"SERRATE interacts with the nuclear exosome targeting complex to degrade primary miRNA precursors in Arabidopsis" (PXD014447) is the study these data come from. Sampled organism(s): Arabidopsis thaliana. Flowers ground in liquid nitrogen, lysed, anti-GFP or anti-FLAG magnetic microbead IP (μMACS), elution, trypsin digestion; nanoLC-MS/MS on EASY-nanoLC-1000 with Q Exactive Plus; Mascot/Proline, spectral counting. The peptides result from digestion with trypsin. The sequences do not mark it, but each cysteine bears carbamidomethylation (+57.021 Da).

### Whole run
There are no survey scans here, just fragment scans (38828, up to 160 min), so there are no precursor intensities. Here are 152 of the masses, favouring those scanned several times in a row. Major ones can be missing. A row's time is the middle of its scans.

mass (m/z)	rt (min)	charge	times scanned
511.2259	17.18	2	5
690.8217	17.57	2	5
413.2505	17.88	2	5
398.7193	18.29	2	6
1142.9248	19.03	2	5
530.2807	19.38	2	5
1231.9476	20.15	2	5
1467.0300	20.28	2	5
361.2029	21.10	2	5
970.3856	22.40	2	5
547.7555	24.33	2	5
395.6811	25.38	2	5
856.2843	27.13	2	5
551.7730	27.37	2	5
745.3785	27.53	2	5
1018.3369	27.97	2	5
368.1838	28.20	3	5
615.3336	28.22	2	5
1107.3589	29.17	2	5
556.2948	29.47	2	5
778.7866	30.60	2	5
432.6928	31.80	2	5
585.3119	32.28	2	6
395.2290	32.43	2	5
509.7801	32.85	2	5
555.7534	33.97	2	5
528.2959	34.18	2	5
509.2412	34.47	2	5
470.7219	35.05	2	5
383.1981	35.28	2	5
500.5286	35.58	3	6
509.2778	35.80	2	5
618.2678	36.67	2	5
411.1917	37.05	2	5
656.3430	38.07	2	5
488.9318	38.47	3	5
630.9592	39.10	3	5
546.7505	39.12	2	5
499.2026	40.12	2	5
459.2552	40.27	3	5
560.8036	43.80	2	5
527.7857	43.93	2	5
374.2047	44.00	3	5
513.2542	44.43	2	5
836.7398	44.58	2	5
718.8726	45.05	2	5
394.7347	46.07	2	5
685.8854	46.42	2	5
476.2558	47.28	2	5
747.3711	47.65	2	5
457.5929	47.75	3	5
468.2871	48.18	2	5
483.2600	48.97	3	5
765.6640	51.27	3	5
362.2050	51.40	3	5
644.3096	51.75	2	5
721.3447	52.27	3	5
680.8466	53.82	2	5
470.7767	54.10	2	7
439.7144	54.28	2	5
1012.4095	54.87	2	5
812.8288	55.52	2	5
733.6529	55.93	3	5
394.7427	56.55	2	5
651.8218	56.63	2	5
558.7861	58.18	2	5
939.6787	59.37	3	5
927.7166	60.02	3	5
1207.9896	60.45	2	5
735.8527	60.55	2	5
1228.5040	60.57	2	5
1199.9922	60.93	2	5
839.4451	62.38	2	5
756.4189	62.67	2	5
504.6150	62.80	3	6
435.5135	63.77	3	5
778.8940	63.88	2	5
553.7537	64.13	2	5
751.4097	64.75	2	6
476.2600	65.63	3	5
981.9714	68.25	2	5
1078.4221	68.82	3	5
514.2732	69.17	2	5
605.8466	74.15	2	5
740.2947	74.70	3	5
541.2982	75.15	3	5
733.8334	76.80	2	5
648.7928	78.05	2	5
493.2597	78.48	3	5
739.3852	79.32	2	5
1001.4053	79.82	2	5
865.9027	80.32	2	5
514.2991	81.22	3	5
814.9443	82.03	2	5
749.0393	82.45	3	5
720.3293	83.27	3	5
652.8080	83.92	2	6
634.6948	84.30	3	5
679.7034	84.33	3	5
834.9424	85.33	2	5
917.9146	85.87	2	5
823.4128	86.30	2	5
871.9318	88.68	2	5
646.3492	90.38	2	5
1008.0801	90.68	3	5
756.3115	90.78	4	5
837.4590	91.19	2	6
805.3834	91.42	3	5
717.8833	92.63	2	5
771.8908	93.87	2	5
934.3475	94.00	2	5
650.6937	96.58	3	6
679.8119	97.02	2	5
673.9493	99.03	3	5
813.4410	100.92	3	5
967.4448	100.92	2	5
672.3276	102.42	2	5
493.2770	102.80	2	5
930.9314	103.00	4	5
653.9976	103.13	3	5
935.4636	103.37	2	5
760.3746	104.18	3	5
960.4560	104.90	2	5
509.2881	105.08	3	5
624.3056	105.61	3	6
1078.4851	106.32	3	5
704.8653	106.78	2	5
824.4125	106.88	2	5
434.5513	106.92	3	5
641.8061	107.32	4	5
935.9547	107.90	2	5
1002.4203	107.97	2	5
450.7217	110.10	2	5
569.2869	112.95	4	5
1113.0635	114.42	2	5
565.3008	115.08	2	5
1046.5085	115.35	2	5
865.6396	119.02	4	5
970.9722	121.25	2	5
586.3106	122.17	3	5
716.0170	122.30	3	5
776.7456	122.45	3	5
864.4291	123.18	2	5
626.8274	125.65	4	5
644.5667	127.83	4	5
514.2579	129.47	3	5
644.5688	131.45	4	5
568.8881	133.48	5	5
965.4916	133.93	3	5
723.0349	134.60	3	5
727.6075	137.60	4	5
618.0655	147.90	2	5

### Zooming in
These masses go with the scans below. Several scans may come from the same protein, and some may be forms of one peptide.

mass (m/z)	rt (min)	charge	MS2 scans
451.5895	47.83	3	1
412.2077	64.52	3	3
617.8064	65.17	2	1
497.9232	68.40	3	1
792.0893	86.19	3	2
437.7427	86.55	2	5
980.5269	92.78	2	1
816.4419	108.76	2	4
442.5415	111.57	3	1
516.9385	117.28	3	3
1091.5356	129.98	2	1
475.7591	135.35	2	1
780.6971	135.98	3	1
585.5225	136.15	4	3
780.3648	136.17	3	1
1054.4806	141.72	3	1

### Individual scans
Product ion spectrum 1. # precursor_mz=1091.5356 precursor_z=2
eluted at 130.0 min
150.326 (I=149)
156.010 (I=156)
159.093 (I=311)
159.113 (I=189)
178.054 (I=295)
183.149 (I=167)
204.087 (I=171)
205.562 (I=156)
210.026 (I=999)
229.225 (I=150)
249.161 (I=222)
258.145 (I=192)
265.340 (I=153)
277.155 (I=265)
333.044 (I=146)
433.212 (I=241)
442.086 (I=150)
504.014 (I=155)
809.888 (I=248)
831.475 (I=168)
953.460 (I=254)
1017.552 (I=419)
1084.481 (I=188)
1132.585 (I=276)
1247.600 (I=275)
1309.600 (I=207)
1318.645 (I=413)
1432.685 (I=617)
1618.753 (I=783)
Putative peptide: LYSSLWNADDWATRGGLEK [0.85]
Source protein: Xyloglucan endotransglucosylase/hydrolase protein 4 (XTH4, Q39099) (or a close relative)
Peak assignments:
1618.753 y14
1432.685 y13
1017.552 y9
1318.645 y12
159.093 immonium W
1132.585 y10
1247.600 y11
277.155 b2
953.460 y17++
809.888 y14++
433.212 b4-H2O
249.161 a2
258.145 y2-H2O
831.475 y8

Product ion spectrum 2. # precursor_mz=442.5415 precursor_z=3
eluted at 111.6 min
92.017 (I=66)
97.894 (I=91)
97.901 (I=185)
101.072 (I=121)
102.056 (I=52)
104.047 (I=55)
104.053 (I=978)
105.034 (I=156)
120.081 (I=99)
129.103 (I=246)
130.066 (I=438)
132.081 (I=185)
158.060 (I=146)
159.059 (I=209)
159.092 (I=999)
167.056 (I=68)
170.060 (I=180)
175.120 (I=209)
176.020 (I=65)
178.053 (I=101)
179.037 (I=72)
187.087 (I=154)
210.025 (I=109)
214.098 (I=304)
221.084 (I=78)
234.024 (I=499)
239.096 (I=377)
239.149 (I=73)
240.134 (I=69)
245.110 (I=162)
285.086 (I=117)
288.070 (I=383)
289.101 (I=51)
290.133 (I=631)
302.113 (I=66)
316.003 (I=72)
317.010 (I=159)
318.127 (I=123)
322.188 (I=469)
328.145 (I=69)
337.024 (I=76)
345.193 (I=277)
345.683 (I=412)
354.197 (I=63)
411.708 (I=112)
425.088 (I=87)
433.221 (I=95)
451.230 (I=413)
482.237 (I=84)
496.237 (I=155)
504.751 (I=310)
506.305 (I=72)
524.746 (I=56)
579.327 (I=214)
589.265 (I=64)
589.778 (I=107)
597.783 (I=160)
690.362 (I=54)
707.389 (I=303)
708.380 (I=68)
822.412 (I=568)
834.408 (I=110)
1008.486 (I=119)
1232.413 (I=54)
Putative peptide: MWWDQKEFR [0.99]
Source protein: Xyloglucan endotransglucosylase/hydrolase protein 4 (XTH4, Q39099)
Peak assignments:
159.092 immonium W
104.053 immonium M
290.133 a2
822.412 y6
322.188 y2
451.230 y3
345.683 y5-NH3++
504.751 y7++
707.389 y5
345.193 y5-H2O++
579.327 y4
175.120 y1
597.783 y8++
496.237 y7-NH3++
318.127 b2
101.072 immonium Q
1008.486 y7
411.708 y6++
120.081 immonium F
433.221 y3-H2O
302.113 internal WD
589.265 y8-NH3++
354.197 y5++
690.362 y5-NH3
102.056 immonium E

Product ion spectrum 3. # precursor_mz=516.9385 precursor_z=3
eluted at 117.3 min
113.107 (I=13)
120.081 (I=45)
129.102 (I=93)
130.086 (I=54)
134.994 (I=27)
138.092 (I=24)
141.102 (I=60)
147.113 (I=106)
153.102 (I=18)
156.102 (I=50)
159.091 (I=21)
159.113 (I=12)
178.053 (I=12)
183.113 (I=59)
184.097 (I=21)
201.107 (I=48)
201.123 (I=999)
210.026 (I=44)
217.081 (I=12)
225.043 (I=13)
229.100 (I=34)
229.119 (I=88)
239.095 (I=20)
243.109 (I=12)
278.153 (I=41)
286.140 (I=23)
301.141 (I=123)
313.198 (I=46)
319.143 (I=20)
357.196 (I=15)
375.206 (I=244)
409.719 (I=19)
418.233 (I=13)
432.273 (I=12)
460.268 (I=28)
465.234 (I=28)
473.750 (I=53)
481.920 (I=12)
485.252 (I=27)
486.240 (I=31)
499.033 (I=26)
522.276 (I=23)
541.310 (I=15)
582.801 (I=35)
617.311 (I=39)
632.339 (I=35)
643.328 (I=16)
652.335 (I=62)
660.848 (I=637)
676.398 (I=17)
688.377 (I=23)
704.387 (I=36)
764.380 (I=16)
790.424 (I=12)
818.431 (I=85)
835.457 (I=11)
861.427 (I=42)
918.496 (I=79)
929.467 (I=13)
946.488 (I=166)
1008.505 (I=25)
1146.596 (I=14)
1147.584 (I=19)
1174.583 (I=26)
Putative peptide: DLGVRFPFNQPMK [0.99]
Source protein: Xyloglucan endotransglucosylase/hydrolase protein 4 (XTH4, Q39099)
Peak assignments:
201.123 a2
660.848 y11++
375.206 y3
147.113 y1
129.102 y1-H2O
229.119 b2
652.335 y11-NH3++
130.086 y1-NH3
201.107 internal PM-CO
313.198 internal GVR
120.081 immonium F
861.427 y7
278.153 y2
617.311 y5
582.801 y9++
632.339 y10++
229.100 internal PM
486.240 y4-NH3
460.268 internal GVRF
485.252 y4-H2O
1008.505 y8
688.377 b6
286.140 b3
764.380 y6
541.310 b5
357.196 y3-H2O
243.109 internal NQ

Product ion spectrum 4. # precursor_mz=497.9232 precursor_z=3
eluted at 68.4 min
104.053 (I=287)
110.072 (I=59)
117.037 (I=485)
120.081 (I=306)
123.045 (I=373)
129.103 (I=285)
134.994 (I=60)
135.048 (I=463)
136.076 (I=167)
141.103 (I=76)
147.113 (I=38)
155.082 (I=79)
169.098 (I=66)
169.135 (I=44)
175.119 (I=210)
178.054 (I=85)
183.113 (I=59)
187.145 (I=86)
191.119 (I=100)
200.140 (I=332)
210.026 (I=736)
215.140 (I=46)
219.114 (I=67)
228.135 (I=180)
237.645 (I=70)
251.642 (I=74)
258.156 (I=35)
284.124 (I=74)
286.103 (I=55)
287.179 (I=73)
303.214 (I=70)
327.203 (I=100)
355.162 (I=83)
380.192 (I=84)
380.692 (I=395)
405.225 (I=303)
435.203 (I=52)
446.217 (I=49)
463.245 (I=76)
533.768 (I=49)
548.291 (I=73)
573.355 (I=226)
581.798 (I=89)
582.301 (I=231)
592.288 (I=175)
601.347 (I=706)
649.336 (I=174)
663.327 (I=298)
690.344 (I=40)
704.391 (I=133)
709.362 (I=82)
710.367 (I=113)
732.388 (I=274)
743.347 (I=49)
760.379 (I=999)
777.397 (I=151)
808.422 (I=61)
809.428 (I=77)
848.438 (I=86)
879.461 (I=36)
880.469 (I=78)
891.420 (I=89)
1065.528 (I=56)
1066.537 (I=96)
Putative peptide: TRFPVMPAECKR [0.99]
Source protein: Xyloglucan endotransglucosylase/hydrolase protein 4 (XTH4, Q39099)
Peak assignments:
760.379 y6
601.347 b5
380.692 y6++
120.081 immonium F
405.225 b3
663.327 y5
104.053 immonium M
732.388 b6
573.355 a5
175.119 y1
592.288 y4
704.391 a6
891.420 y7
463.245 y3
141.103 internal PA-CO
251.642 b4++
303.214 y2
169.098 internal PA
446.217 y7++
743.347 y6-NH3
258.156 b2

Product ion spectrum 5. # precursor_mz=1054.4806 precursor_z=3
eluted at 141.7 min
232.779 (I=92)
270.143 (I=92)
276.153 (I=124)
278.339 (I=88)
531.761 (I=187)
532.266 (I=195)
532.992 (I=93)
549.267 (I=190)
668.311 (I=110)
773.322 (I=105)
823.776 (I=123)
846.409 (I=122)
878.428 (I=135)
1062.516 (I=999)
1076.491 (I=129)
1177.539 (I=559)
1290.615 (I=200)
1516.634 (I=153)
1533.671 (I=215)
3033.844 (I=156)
Putative peptide: unassigned

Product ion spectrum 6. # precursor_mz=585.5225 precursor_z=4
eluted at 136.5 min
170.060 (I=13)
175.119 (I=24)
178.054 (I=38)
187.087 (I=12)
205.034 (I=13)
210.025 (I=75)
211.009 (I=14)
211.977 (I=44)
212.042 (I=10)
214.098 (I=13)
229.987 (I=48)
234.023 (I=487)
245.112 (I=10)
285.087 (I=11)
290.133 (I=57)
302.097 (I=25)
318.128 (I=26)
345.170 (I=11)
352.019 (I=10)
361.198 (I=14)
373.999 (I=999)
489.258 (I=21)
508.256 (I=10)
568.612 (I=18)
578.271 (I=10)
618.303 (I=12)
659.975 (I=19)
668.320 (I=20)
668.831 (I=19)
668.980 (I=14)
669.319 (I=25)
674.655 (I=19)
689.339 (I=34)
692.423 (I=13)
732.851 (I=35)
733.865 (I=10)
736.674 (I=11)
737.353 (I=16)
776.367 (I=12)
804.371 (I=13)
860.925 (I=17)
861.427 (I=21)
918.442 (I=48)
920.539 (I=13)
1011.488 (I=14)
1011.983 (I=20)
Compared with scan 2, this peptide measures about 1013.46 Da heavier. Shared peaks include scan 2's b2 and y1. Shifted by that mass, divided by the ion's charge: that scan's y5++ to 860.925 (y13++ here), y6++ to 918.442 (y14++ here), y7++ to 1011.488 (y15++ here).
Putative peptide: MWWDQKEFRDLDAEQWR [0.99]
Source protein: Xyloglucan endotransglucosylase/hydrolase protein 4 (XTH4, Q39099)
Peak assignments:
290.133 a2
918.442 y14++
732.851 y11++
689.339 y5
318.128 b2
175.119 y1
489.258 y3
861.427 y13++ isotope
668.320 y10++
1011.983 y15++ isotope
674.655 y15+++
860.925 y13++
361.198 y2
1011.488 y15++
804.371 y6
618.303 y4
345.170 y5++
736.674 y16+++

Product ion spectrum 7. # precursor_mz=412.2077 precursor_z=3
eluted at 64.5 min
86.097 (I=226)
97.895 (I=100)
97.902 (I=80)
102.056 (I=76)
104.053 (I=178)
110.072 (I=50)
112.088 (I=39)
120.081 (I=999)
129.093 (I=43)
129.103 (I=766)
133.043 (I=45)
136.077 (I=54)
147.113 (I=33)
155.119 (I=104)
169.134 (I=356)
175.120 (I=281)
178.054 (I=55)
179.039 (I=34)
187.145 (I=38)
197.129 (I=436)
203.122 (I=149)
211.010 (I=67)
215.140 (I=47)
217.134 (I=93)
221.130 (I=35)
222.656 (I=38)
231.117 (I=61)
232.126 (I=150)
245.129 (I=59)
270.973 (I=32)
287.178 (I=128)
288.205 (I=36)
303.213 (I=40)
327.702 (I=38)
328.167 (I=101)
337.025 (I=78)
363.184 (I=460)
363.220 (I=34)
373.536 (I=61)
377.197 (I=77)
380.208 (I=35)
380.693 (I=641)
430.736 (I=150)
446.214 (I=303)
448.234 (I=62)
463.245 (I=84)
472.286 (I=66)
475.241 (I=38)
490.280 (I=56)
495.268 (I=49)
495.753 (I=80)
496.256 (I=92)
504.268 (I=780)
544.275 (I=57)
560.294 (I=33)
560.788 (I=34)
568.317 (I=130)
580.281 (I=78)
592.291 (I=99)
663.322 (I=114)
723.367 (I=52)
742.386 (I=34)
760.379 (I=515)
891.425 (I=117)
Relative to scan 4, the neutral mass is about 257.15 Da lighter. Shared peaks include scan 4's y2, y3, y4, y5, y6, y6++, y7 and y7++. Moved by the same mass: that scan's b6 to 475.241 (b4 here).
Putative peptide: FPVMPAECKR [0.99]
Source protein: Xyloglucan endotransglucosylase/hydrolase protein 4 (XTH4, Q39099)
Peak assignments:
120.081 immonium F
380.693 y6++
760.379 y6
363.184 y9+++
197.129 internal PV
169.134 internal PV-CO
446.214 y7++
175.120 y1
104.053 immonium M
232.126 y3++
203.122 internal VM-CO
891.425 y7
663.322 y5
592.291 y4
217.134 a2
496.256 y8++ isotope
463.245 y3
495.753 y8++
102.056 immonium E
231.117 internal VM
245.129 b2
544.275 y9++
133.043 immonium C(cam)
303.213 y2
112.088 immonium R-NH3
475.241 b4

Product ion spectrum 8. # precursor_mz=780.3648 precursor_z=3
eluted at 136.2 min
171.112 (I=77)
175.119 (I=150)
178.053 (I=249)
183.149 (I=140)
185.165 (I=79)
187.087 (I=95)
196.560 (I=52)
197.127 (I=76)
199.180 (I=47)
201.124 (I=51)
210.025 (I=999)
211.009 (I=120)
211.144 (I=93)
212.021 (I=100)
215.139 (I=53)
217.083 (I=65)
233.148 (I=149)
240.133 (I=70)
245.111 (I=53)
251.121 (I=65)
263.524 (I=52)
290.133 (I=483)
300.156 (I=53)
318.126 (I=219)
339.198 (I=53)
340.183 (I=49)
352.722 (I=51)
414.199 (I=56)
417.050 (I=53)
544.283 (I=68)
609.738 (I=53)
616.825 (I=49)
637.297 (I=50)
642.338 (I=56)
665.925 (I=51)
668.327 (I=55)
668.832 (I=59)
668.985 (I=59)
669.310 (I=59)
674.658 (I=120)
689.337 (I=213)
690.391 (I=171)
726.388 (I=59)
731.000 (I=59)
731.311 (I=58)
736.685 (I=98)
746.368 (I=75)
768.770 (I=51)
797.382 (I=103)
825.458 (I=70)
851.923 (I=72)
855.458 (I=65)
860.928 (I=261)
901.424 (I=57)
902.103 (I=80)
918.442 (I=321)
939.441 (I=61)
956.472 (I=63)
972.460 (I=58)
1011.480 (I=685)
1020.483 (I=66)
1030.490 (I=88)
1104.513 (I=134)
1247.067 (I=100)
Same neutral mass as scan 6, in a different charge state and at about the same time. Recurring here: that scan's y1, y5, y10++, y13++, y14++, y15++, y15+++ and y16+++.
Putative peptide: MWWDQKEFRDLDAEQWR [0.90]
Source protein: Xyloglucan endotransglucosylase/hydrolase protein 4 (XTH4, Q39099)
Peak assignments:
1011.480 y15++
290.133 a2
918.442 y14++
860.928 y13++
318.126 b2
689.337 y5
175.119 y1
1104.513 y16++
674.658 y15+++
736.685 y16+++
851.923 y13-H2O++
668.832 y10++ isotope
668.327 y10++
300.156 internal LDA

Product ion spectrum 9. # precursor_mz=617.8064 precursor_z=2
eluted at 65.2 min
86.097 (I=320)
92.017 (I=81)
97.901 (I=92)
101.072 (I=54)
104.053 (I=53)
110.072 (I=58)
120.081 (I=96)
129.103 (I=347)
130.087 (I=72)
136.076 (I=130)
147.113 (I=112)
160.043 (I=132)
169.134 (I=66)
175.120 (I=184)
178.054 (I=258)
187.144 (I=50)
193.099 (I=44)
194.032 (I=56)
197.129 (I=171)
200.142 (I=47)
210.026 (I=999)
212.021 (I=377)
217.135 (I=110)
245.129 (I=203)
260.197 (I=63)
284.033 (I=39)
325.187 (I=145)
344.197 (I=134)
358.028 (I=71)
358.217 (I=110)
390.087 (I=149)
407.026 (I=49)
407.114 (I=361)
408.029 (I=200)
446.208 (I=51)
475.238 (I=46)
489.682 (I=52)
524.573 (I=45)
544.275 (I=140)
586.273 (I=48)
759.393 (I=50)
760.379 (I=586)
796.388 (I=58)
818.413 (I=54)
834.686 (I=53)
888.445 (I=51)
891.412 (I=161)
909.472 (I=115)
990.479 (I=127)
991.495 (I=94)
Same neutral mass as scan 7, at another charge. The peaks in common include scan 7's b2, b4, y1, y6, y7, y7++ and y9++.
Putative peptide: FPVMPAECKR [0.99]
Source protein: Xyloglucan endotransglucosylase/hydrolase protein 4 (XTH4, Q39099)
Peak assignments:
760.379 y6
245.129 b2
175.120 y1
891.412 y7
544.275 y9++
344.197 b3
990.479 y8
217.135 a2
120.081 immonium F
104.053 immonium M
446.208 y7++
475.238 b4

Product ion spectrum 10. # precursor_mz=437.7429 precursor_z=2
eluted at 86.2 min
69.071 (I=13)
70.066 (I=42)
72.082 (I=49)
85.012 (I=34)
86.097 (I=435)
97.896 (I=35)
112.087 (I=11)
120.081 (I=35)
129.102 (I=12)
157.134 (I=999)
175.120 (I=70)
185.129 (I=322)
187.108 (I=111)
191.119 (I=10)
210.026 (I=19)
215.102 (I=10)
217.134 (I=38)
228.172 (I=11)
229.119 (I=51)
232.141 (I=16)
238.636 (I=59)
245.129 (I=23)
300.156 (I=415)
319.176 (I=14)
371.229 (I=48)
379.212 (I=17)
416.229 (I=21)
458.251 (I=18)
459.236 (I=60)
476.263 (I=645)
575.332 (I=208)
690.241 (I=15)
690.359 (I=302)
Putative peptide: AIDVPFGR [0.99]
Source protein: Xyloglucan endotransglucosylase/hydrolase protein 4 (XTH4, Q39099)
Peak assignments:
157.134 a2
476.263 y4
86.097 immonium L/I
300.156 b3
185.129 b2
690.359 y6
575.332 y5
187.108 internal DV-CO
175.120 y1
459.236 y4-NH3
238.636 y4++
229.119 internal ID
72.082 immonium V
70.066 immonium P
217.134 internal PF-CO
120.081 immonium F
245.129 internal PF
458.251 y4-H2O
379.212 y3
232.141 y2
112.087 immonium R-NH3
215.102 internal DV

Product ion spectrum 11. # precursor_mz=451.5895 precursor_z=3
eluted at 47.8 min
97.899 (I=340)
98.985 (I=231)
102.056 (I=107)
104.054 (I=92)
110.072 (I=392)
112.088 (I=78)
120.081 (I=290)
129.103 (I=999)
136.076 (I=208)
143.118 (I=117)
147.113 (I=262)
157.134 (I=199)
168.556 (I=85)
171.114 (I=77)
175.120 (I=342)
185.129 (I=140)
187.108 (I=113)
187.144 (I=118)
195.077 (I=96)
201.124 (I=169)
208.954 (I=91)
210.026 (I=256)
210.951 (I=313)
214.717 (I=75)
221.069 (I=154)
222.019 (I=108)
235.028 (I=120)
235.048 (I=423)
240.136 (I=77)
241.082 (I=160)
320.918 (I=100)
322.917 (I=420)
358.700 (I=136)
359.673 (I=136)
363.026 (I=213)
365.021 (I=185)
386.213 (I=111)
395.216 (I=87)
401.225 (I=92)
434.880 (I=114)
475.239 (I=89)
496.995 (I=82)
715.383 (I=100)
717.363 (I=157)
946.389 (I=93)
Putative peptide: none found

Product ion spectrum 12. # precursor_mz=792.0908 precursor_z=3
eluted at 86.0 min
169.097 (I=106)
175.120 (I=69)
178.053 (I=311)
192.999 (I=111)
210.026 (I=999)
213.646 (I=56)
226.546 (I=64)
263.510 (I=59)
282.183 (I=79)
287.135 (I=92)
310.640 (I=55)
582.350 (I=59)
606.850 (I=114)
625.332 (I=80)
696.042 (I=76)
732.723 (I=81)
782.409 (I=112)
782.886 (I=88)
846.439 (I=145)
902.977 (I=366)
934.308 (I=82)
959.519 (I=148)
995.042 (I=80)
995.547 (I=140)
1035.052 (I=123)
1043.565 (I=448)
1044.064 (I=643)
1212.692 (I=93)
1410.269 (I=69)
Putative peptide: TGQPAILQTNVFTGGKGNREQR isolated at M+2 [0.90]
Source protein: Xyloglucan endotransglucosylase/hydrolase protein 4 (XTH4, Q39099)
Peak assignments:
1044.064 y19++ isotope
1043.565 y19++
902.977 y16++
959.519 y17++
846.439 y15++
995.547 y18++ isotope
1035.052 y19-NH3++
782.409 y14++
287.135 b3
625.332 y11++
995.042 y18++
282.183 internal PAI
175.120 y1

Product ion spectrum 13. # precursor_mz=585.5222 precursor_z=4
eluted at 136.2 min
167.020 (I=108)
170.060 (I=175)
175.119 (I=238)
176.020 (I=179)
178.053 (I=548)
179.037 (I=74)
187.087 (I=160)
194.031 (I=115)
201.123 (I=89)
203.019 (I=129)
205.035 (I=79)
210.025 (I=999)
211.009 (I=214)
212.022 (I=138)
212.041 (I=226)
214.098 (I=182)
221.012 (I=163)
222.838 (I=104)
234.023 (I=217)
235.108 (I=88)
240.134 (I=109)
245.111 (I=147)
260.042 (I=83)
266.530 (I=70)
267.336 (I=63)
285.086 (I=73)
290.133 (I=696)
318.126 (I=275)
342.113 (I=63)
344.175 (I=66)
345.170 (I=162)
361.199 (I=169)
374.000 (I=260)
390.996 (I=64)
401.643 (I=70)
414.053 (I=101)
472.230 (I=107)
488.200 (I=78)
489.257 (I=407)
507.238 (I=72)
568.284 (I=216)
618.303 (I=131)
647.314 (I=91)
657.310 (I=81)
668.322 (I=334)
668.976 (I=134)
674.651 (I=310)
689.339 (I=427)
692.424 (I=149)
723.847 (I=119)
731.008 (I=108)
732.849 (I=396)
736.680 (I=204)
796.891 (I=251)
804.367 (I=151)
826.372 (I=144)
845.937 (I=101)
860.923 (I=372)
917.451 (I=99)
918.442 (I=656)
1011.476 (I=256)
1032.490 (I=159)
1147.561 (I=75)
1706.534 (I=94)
Same precursor as scan 6 and at about the same time. The peaks in common include that scan's y6, y10++, y11++, y13++, y14++, y15++, y15+++ and y16+++.
Putative peptide: MWWDQKEFRDLDAEQWR [0.99]
Source protein: Xyloglucan endotransglucosylase/hydrolase protein 4 (XTH4, Q39099)
Peak assignments:
290.133 a2
918.442 y14++
689.339 y5
489.257 y3
732.849 y11++
860.923 y13++
668.322 y10++
674.651 y15+++
318.126 b2
1011.476 y15++
796.891 y12++
175.119 y1
736.680 y16+++
361.199 y2
345.170 y5++
1032.490 y8
804.367 y6
618.303 y4
723.847 y11-H2O++
472.230 y3-NH3
917.451 y7
344.175 y2-NH3

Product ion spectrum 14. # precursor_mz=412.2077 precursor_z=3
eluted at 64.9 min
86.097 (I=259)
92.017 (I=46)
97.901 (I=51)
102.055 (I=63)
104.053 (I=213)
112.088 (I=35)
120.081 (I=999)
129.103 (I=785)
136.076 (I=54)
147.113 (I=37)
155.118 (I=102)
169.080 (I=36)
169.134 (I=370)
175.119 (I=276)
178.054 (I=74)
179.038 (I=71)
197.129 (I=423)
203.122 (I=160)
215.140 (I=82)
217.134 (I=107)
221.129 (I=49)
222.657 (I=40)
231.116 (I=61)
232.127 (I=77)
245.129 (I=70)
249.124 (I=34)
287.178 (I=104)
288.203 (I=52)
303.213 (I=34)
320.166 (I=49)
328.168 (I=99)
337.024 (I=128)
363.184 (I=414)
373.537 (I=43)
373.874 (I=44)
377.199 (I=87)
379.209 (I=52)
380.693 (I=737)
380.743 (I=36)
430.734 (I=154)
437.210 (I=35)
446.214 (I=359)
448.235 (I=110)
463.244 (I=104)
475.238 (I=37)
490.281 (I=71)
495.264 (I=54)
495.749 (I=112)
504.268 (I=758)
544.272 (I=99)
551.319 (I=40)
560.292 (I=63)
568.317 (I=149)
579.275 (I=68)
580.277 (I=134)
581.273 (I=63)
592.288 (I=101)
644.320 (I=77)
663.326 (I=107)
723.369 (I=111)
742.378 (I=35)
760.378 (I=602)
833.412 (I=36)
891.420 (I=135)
Same precursor as scan 7 and at about the same time. Shared peaks include scan 7's y5, y6, y6++, y7, y7++, y8++, y9++ and y9+++.
Putative peptide: FPVMPAECKR [0.99]
Source protein: Xyloglucan endotransglucosylase/hydrolase protein 4 (XTH4, Q39099)
Peak assignments:
120.081 immonium F
380.693 y6++
760.378 y6
197.129 internal PV
363.184 y9+++
169.134 internal PV-CO
446.214 y7++
175.119 y1
104.053 immonium M
203.122 internal VM-CO
891.420 y7
495.749 y8++
663.326 y5
217.134 a2
463.244 y3
592.288 y4
544.272 y9++
328.168 internal PVM
232.127 y3++
245.129 b2
102.055 immonium E
231.116 internal VM
475.238 b4
112.088 immonium R-NH3
437.210 y7-H2O++
303.213 y2

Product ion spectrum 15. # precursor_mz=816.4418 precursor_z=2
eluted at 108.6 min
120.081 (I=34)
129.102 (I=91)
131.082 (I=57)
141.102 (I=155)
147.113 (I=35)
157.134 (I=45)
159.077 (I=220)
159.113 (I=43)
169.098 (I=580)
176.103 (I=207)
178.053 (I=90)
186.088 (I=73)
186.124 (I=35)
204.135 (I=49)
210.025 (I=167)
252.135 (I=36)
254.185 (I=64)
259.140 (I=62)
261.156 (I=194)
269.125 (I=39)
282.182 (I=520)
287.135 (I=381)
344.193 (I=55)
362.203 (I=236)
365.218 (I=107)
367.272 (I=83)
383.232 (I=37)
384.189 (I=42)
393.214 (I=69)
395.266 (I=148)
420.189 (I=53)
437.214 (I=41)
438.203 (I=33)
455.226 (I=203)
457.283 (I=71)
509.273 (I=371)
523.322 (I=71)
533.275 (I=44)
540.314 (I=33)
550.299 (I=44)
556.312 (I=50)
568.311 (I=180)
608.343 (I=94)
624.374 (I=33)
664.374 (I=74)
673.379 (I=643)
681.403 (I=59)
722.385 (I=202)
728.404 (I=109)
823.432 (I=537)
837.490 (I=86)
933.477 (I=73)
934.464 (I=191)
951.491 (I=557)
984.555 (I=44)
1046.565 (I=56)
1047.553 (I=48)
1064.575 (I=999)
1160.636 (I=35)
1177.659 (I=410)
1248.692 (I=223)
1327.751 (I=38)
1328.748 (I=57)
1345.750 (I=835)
Putative peptide: TGQPAILQTNVFTGGK [0.99]
Source protein: Xyloglucan endotransglucosylase/hydrolase protein 4 (XTH4, Q39099)
Peak assignments:
1064.575 y10
1345.750 y13
673.379 y13++
169.098 internal PA
951.491 y9
823.432 y8
282.182 internal PAI
1177.659 y11
287.135 b3
509.273 y5
362.203 y4
1248.692 y12
159.077 b2
455.226 b5
722.385 y7
261.156 y3
934.464 y9-NH3
568.311 b6
141.102 internal PA-CO
395.266 internal PAIL
728.404 y14-H2O++
608.343 y6
129.102 y1-H2O
664.374 b7-NH3
933.477 y9-H2O
186.088 internal GQ
523.322 internal PAILQ
259.140 a3
1328.748 y13-H2O isotope
131.082 a2
1046.565 y10-H2O
344.193 y4-H2O
204.135 y2
1047.553 y10-NH3
550.299 b6-H2O
384.189 b4
437.214 b5-H2O
269.125 b3-H2O
1327.751 y13-H2O
147.113 y1
186.124 y2-H2O
1160.636 y11-NH3
120.081 immonium F
540.314 a6
438.203 b5-NH3
624.374 internal PAILQT

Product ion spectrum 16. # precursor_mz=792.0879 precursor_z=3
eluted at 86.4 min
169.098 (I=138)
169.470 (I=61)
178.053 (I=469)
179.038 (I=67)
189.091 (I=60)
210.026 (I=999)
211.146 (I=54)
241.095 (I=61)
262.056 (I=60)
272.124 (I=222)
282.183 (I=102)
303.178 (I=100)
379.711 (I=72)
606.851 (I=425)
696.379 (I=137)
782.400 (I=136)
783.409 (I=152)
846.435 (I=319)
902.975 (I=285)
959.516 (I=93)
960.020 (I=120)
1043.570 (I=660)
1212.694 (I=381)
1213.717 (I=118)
Putative peptide: TGQPAILQTNVFTGGKGNREQR isolated at M+2 [0.90]
Source protein: Xyloglucan endotransglucosylase/hydrolase protein 4 (XTH4, Q39099)
Peak assignments:
1043.570 y19++
846.435 y15++
902.975 y16++
782.400 y14++
960.020 y17++ isotope
282.183 internal PAI
303.178 y2
959.516 y17++

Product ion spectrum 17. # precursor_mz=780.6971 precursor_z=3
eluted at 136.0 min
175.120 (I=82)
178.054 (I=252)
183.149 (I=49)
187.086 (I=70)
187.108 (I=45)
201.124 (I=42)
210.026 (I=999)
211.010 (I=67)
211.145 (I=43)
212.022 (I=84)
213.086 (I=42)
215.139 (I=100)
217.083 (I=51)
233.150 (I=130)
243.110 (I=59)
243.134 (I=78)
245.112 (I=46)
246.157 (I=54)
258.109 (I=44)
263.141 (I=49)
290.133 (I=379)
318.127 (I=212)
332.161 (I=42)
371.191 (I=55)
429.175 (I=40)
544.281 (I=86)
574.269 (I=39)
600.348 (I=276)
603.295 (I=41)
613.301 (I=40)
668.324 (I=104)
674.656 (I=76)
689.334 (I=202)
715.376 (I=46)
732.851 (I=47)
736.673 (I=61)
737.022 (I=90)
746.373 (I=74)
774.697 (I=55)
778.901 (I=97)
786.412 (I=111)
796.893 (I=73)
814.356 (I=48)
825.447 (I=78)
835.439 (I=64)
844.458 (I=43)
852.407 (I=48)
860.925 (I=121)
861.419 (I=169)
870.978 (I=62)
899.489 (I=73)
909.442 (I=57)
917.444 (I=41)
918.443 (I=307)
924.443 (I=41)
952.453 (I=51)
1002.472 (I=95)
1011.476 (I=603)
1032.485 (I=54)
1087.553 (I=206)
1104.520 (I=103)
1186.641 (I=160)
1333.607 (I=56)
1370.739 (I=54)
Putative peptide: MWWDQKEFRDLDAEQWR isolated at M+1 [0.99]
Source protein: Xyloglucan endotransglucosylase/hydrolase protein 4 (XTH4, Q39099)
Peak assignments:
1011.476 y15++
290.133 a2
918.443 y14++
318.127 b2
689.334 y5
861.419 y13++ isotope
860.925 y13++
668.324 y10++
1104.520 y16++
1002.472 y15-H2O++
175.120 y1
674.656 y15+++
796.893 y12++
909.442 y14-H2O++
774.697 p-NH3+++
1032.485 y8
852.407 y13-NH3++
732.851 y11++
917.444 y7

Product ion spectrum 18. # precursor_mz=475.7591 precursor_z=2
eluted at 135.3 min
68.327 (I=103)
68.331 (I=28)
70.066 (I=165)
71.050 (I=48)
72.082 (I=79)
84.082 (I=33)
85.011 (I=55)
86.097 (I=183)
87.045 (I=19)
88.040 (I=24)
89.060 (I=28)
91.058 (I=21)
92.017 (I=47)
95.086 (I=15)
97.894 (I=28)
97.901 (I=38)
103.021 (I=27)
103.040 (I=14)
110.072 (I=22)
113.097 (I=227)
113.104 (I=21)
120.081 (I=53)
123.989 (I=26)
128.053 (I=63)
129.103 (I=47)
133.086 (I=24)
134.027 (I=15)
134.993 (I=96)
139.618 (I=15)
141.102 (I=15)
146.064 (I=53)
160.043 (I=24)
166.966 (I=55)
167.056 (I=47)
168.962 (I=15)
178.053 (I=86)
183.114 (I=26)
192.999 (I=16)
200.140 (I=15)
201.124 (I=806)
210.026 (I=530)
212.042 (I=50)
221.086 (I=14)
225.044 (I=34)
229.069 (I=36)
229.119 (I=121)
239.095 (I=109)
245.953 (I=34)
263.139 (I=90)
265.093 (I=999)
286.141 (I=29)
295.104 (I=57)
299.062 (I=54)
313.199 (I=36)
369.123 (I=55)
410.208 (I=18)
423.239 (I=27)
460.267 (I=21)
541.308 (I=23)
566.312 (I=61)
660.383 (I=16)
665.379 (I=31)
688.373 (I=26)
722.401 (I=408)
Against scan 3, this peptide measures about 598.29 Da lighter. Recurring here: scan 3's b2, b3, b5 and b6. Shifted by that mass: that scan's y7 to 263.139 (y2 here), y8 to 410.208 (y3 here).
Putative peptide: DLGVRFPF [0.95]
Source protein: Xyloglucan endotransglucosylase/hydrolase protein 4 (XTH4, Q39099)
Peak assignments:
201.124 a2
722.401 y6
86.097 immonium L/I
70.066 immonium P
229.119 b2
263.139 y2
72.082 immonium V
566.312 y4
120.081 immonium F
313.199 internal GVR
665.379 y5
286.141 b3
688.373 b6
88.040 a1
541.308 b5
460.267 internal GVRF
410.208 y3
660.383 a6

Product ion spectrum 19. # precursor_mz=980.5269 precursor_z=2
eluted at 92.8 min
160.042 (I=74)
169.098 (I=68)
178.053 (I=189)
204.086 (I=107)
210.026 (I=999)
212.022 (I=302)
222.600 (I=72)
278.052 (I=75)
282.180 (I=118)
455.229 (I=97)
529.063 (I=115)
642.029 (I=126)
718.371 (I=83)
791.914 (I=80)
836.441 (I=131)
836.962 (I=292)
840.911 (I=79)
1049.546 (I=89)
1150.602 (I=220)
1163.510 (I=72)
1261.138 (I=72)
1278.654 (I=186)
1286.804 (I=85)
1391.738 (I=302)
Putative peptide: TGQPAILQTNVFTGGKGNR isolated at M+1 [0.90]
Source protein: Xyloglucan endotransglucosylase/hydrolase protein 4 (XTH4, Q39099)
Peak assignments:
1391.738 y13
836.962 y16++
1150.602 y11
1278.654 y12
836.441 y8
282.180 internal PAI
455.229 b5
1049.546 y10

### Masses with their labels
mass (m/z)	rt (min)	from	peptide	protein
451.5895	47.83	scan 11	not assigned	-
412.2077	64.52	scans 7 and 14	FPVMPAECKR	XTH4
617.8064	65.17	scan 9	FPVMPAECKR	XTH4
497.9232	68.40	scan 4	TRFPVMPAECKR	XTH4
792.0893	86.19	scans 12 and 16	TGQPAILQTNVFTGGKGNREQR isolated at M+2	XTH4
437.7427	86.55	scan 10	AIDVPFGR	XTH4
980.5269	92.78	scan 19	TGQPAILQTNVFTGGKGNR isolated at M+1	XTH4
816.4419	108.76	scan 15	TGQPAILQTNVFTGGK	XTH4
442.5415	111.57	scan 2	MWWDQKEFR	XTH4
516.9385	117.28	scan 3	DLGVRFPFNQPMK	XTH4
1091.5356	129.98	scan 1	LYSSLWNADDWATRGGLEK	XTH4 (or a close relative)
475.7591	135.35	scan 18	DLGVRFPF	XTH4
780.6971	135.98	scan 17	MWWDQKEFRDLDAEQWR isolated at M+1	XTH4
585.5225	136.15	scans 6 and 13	MWWDQKEFRDLDAEQWR	XTH4
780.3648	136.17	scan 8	MWWDQKEFRDLDAEQWR	XTH4
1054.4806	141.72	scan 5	not assigned	-

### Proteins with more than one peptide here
- Scans 1, 2, 3, 4, 6, 7, 8, 9, 10, 12, 13, 14, 15, 16, 17, 18 and 19: 11 peptides of Xyloglucan endotransglucosylase/hydrolase protein 4 (XTH4, Q39099). These scans cover residues 30-37, 119-140, 180-211, 246-262 and 281-292 of its 296 residues. 1 of the peptides could also come from a close relative.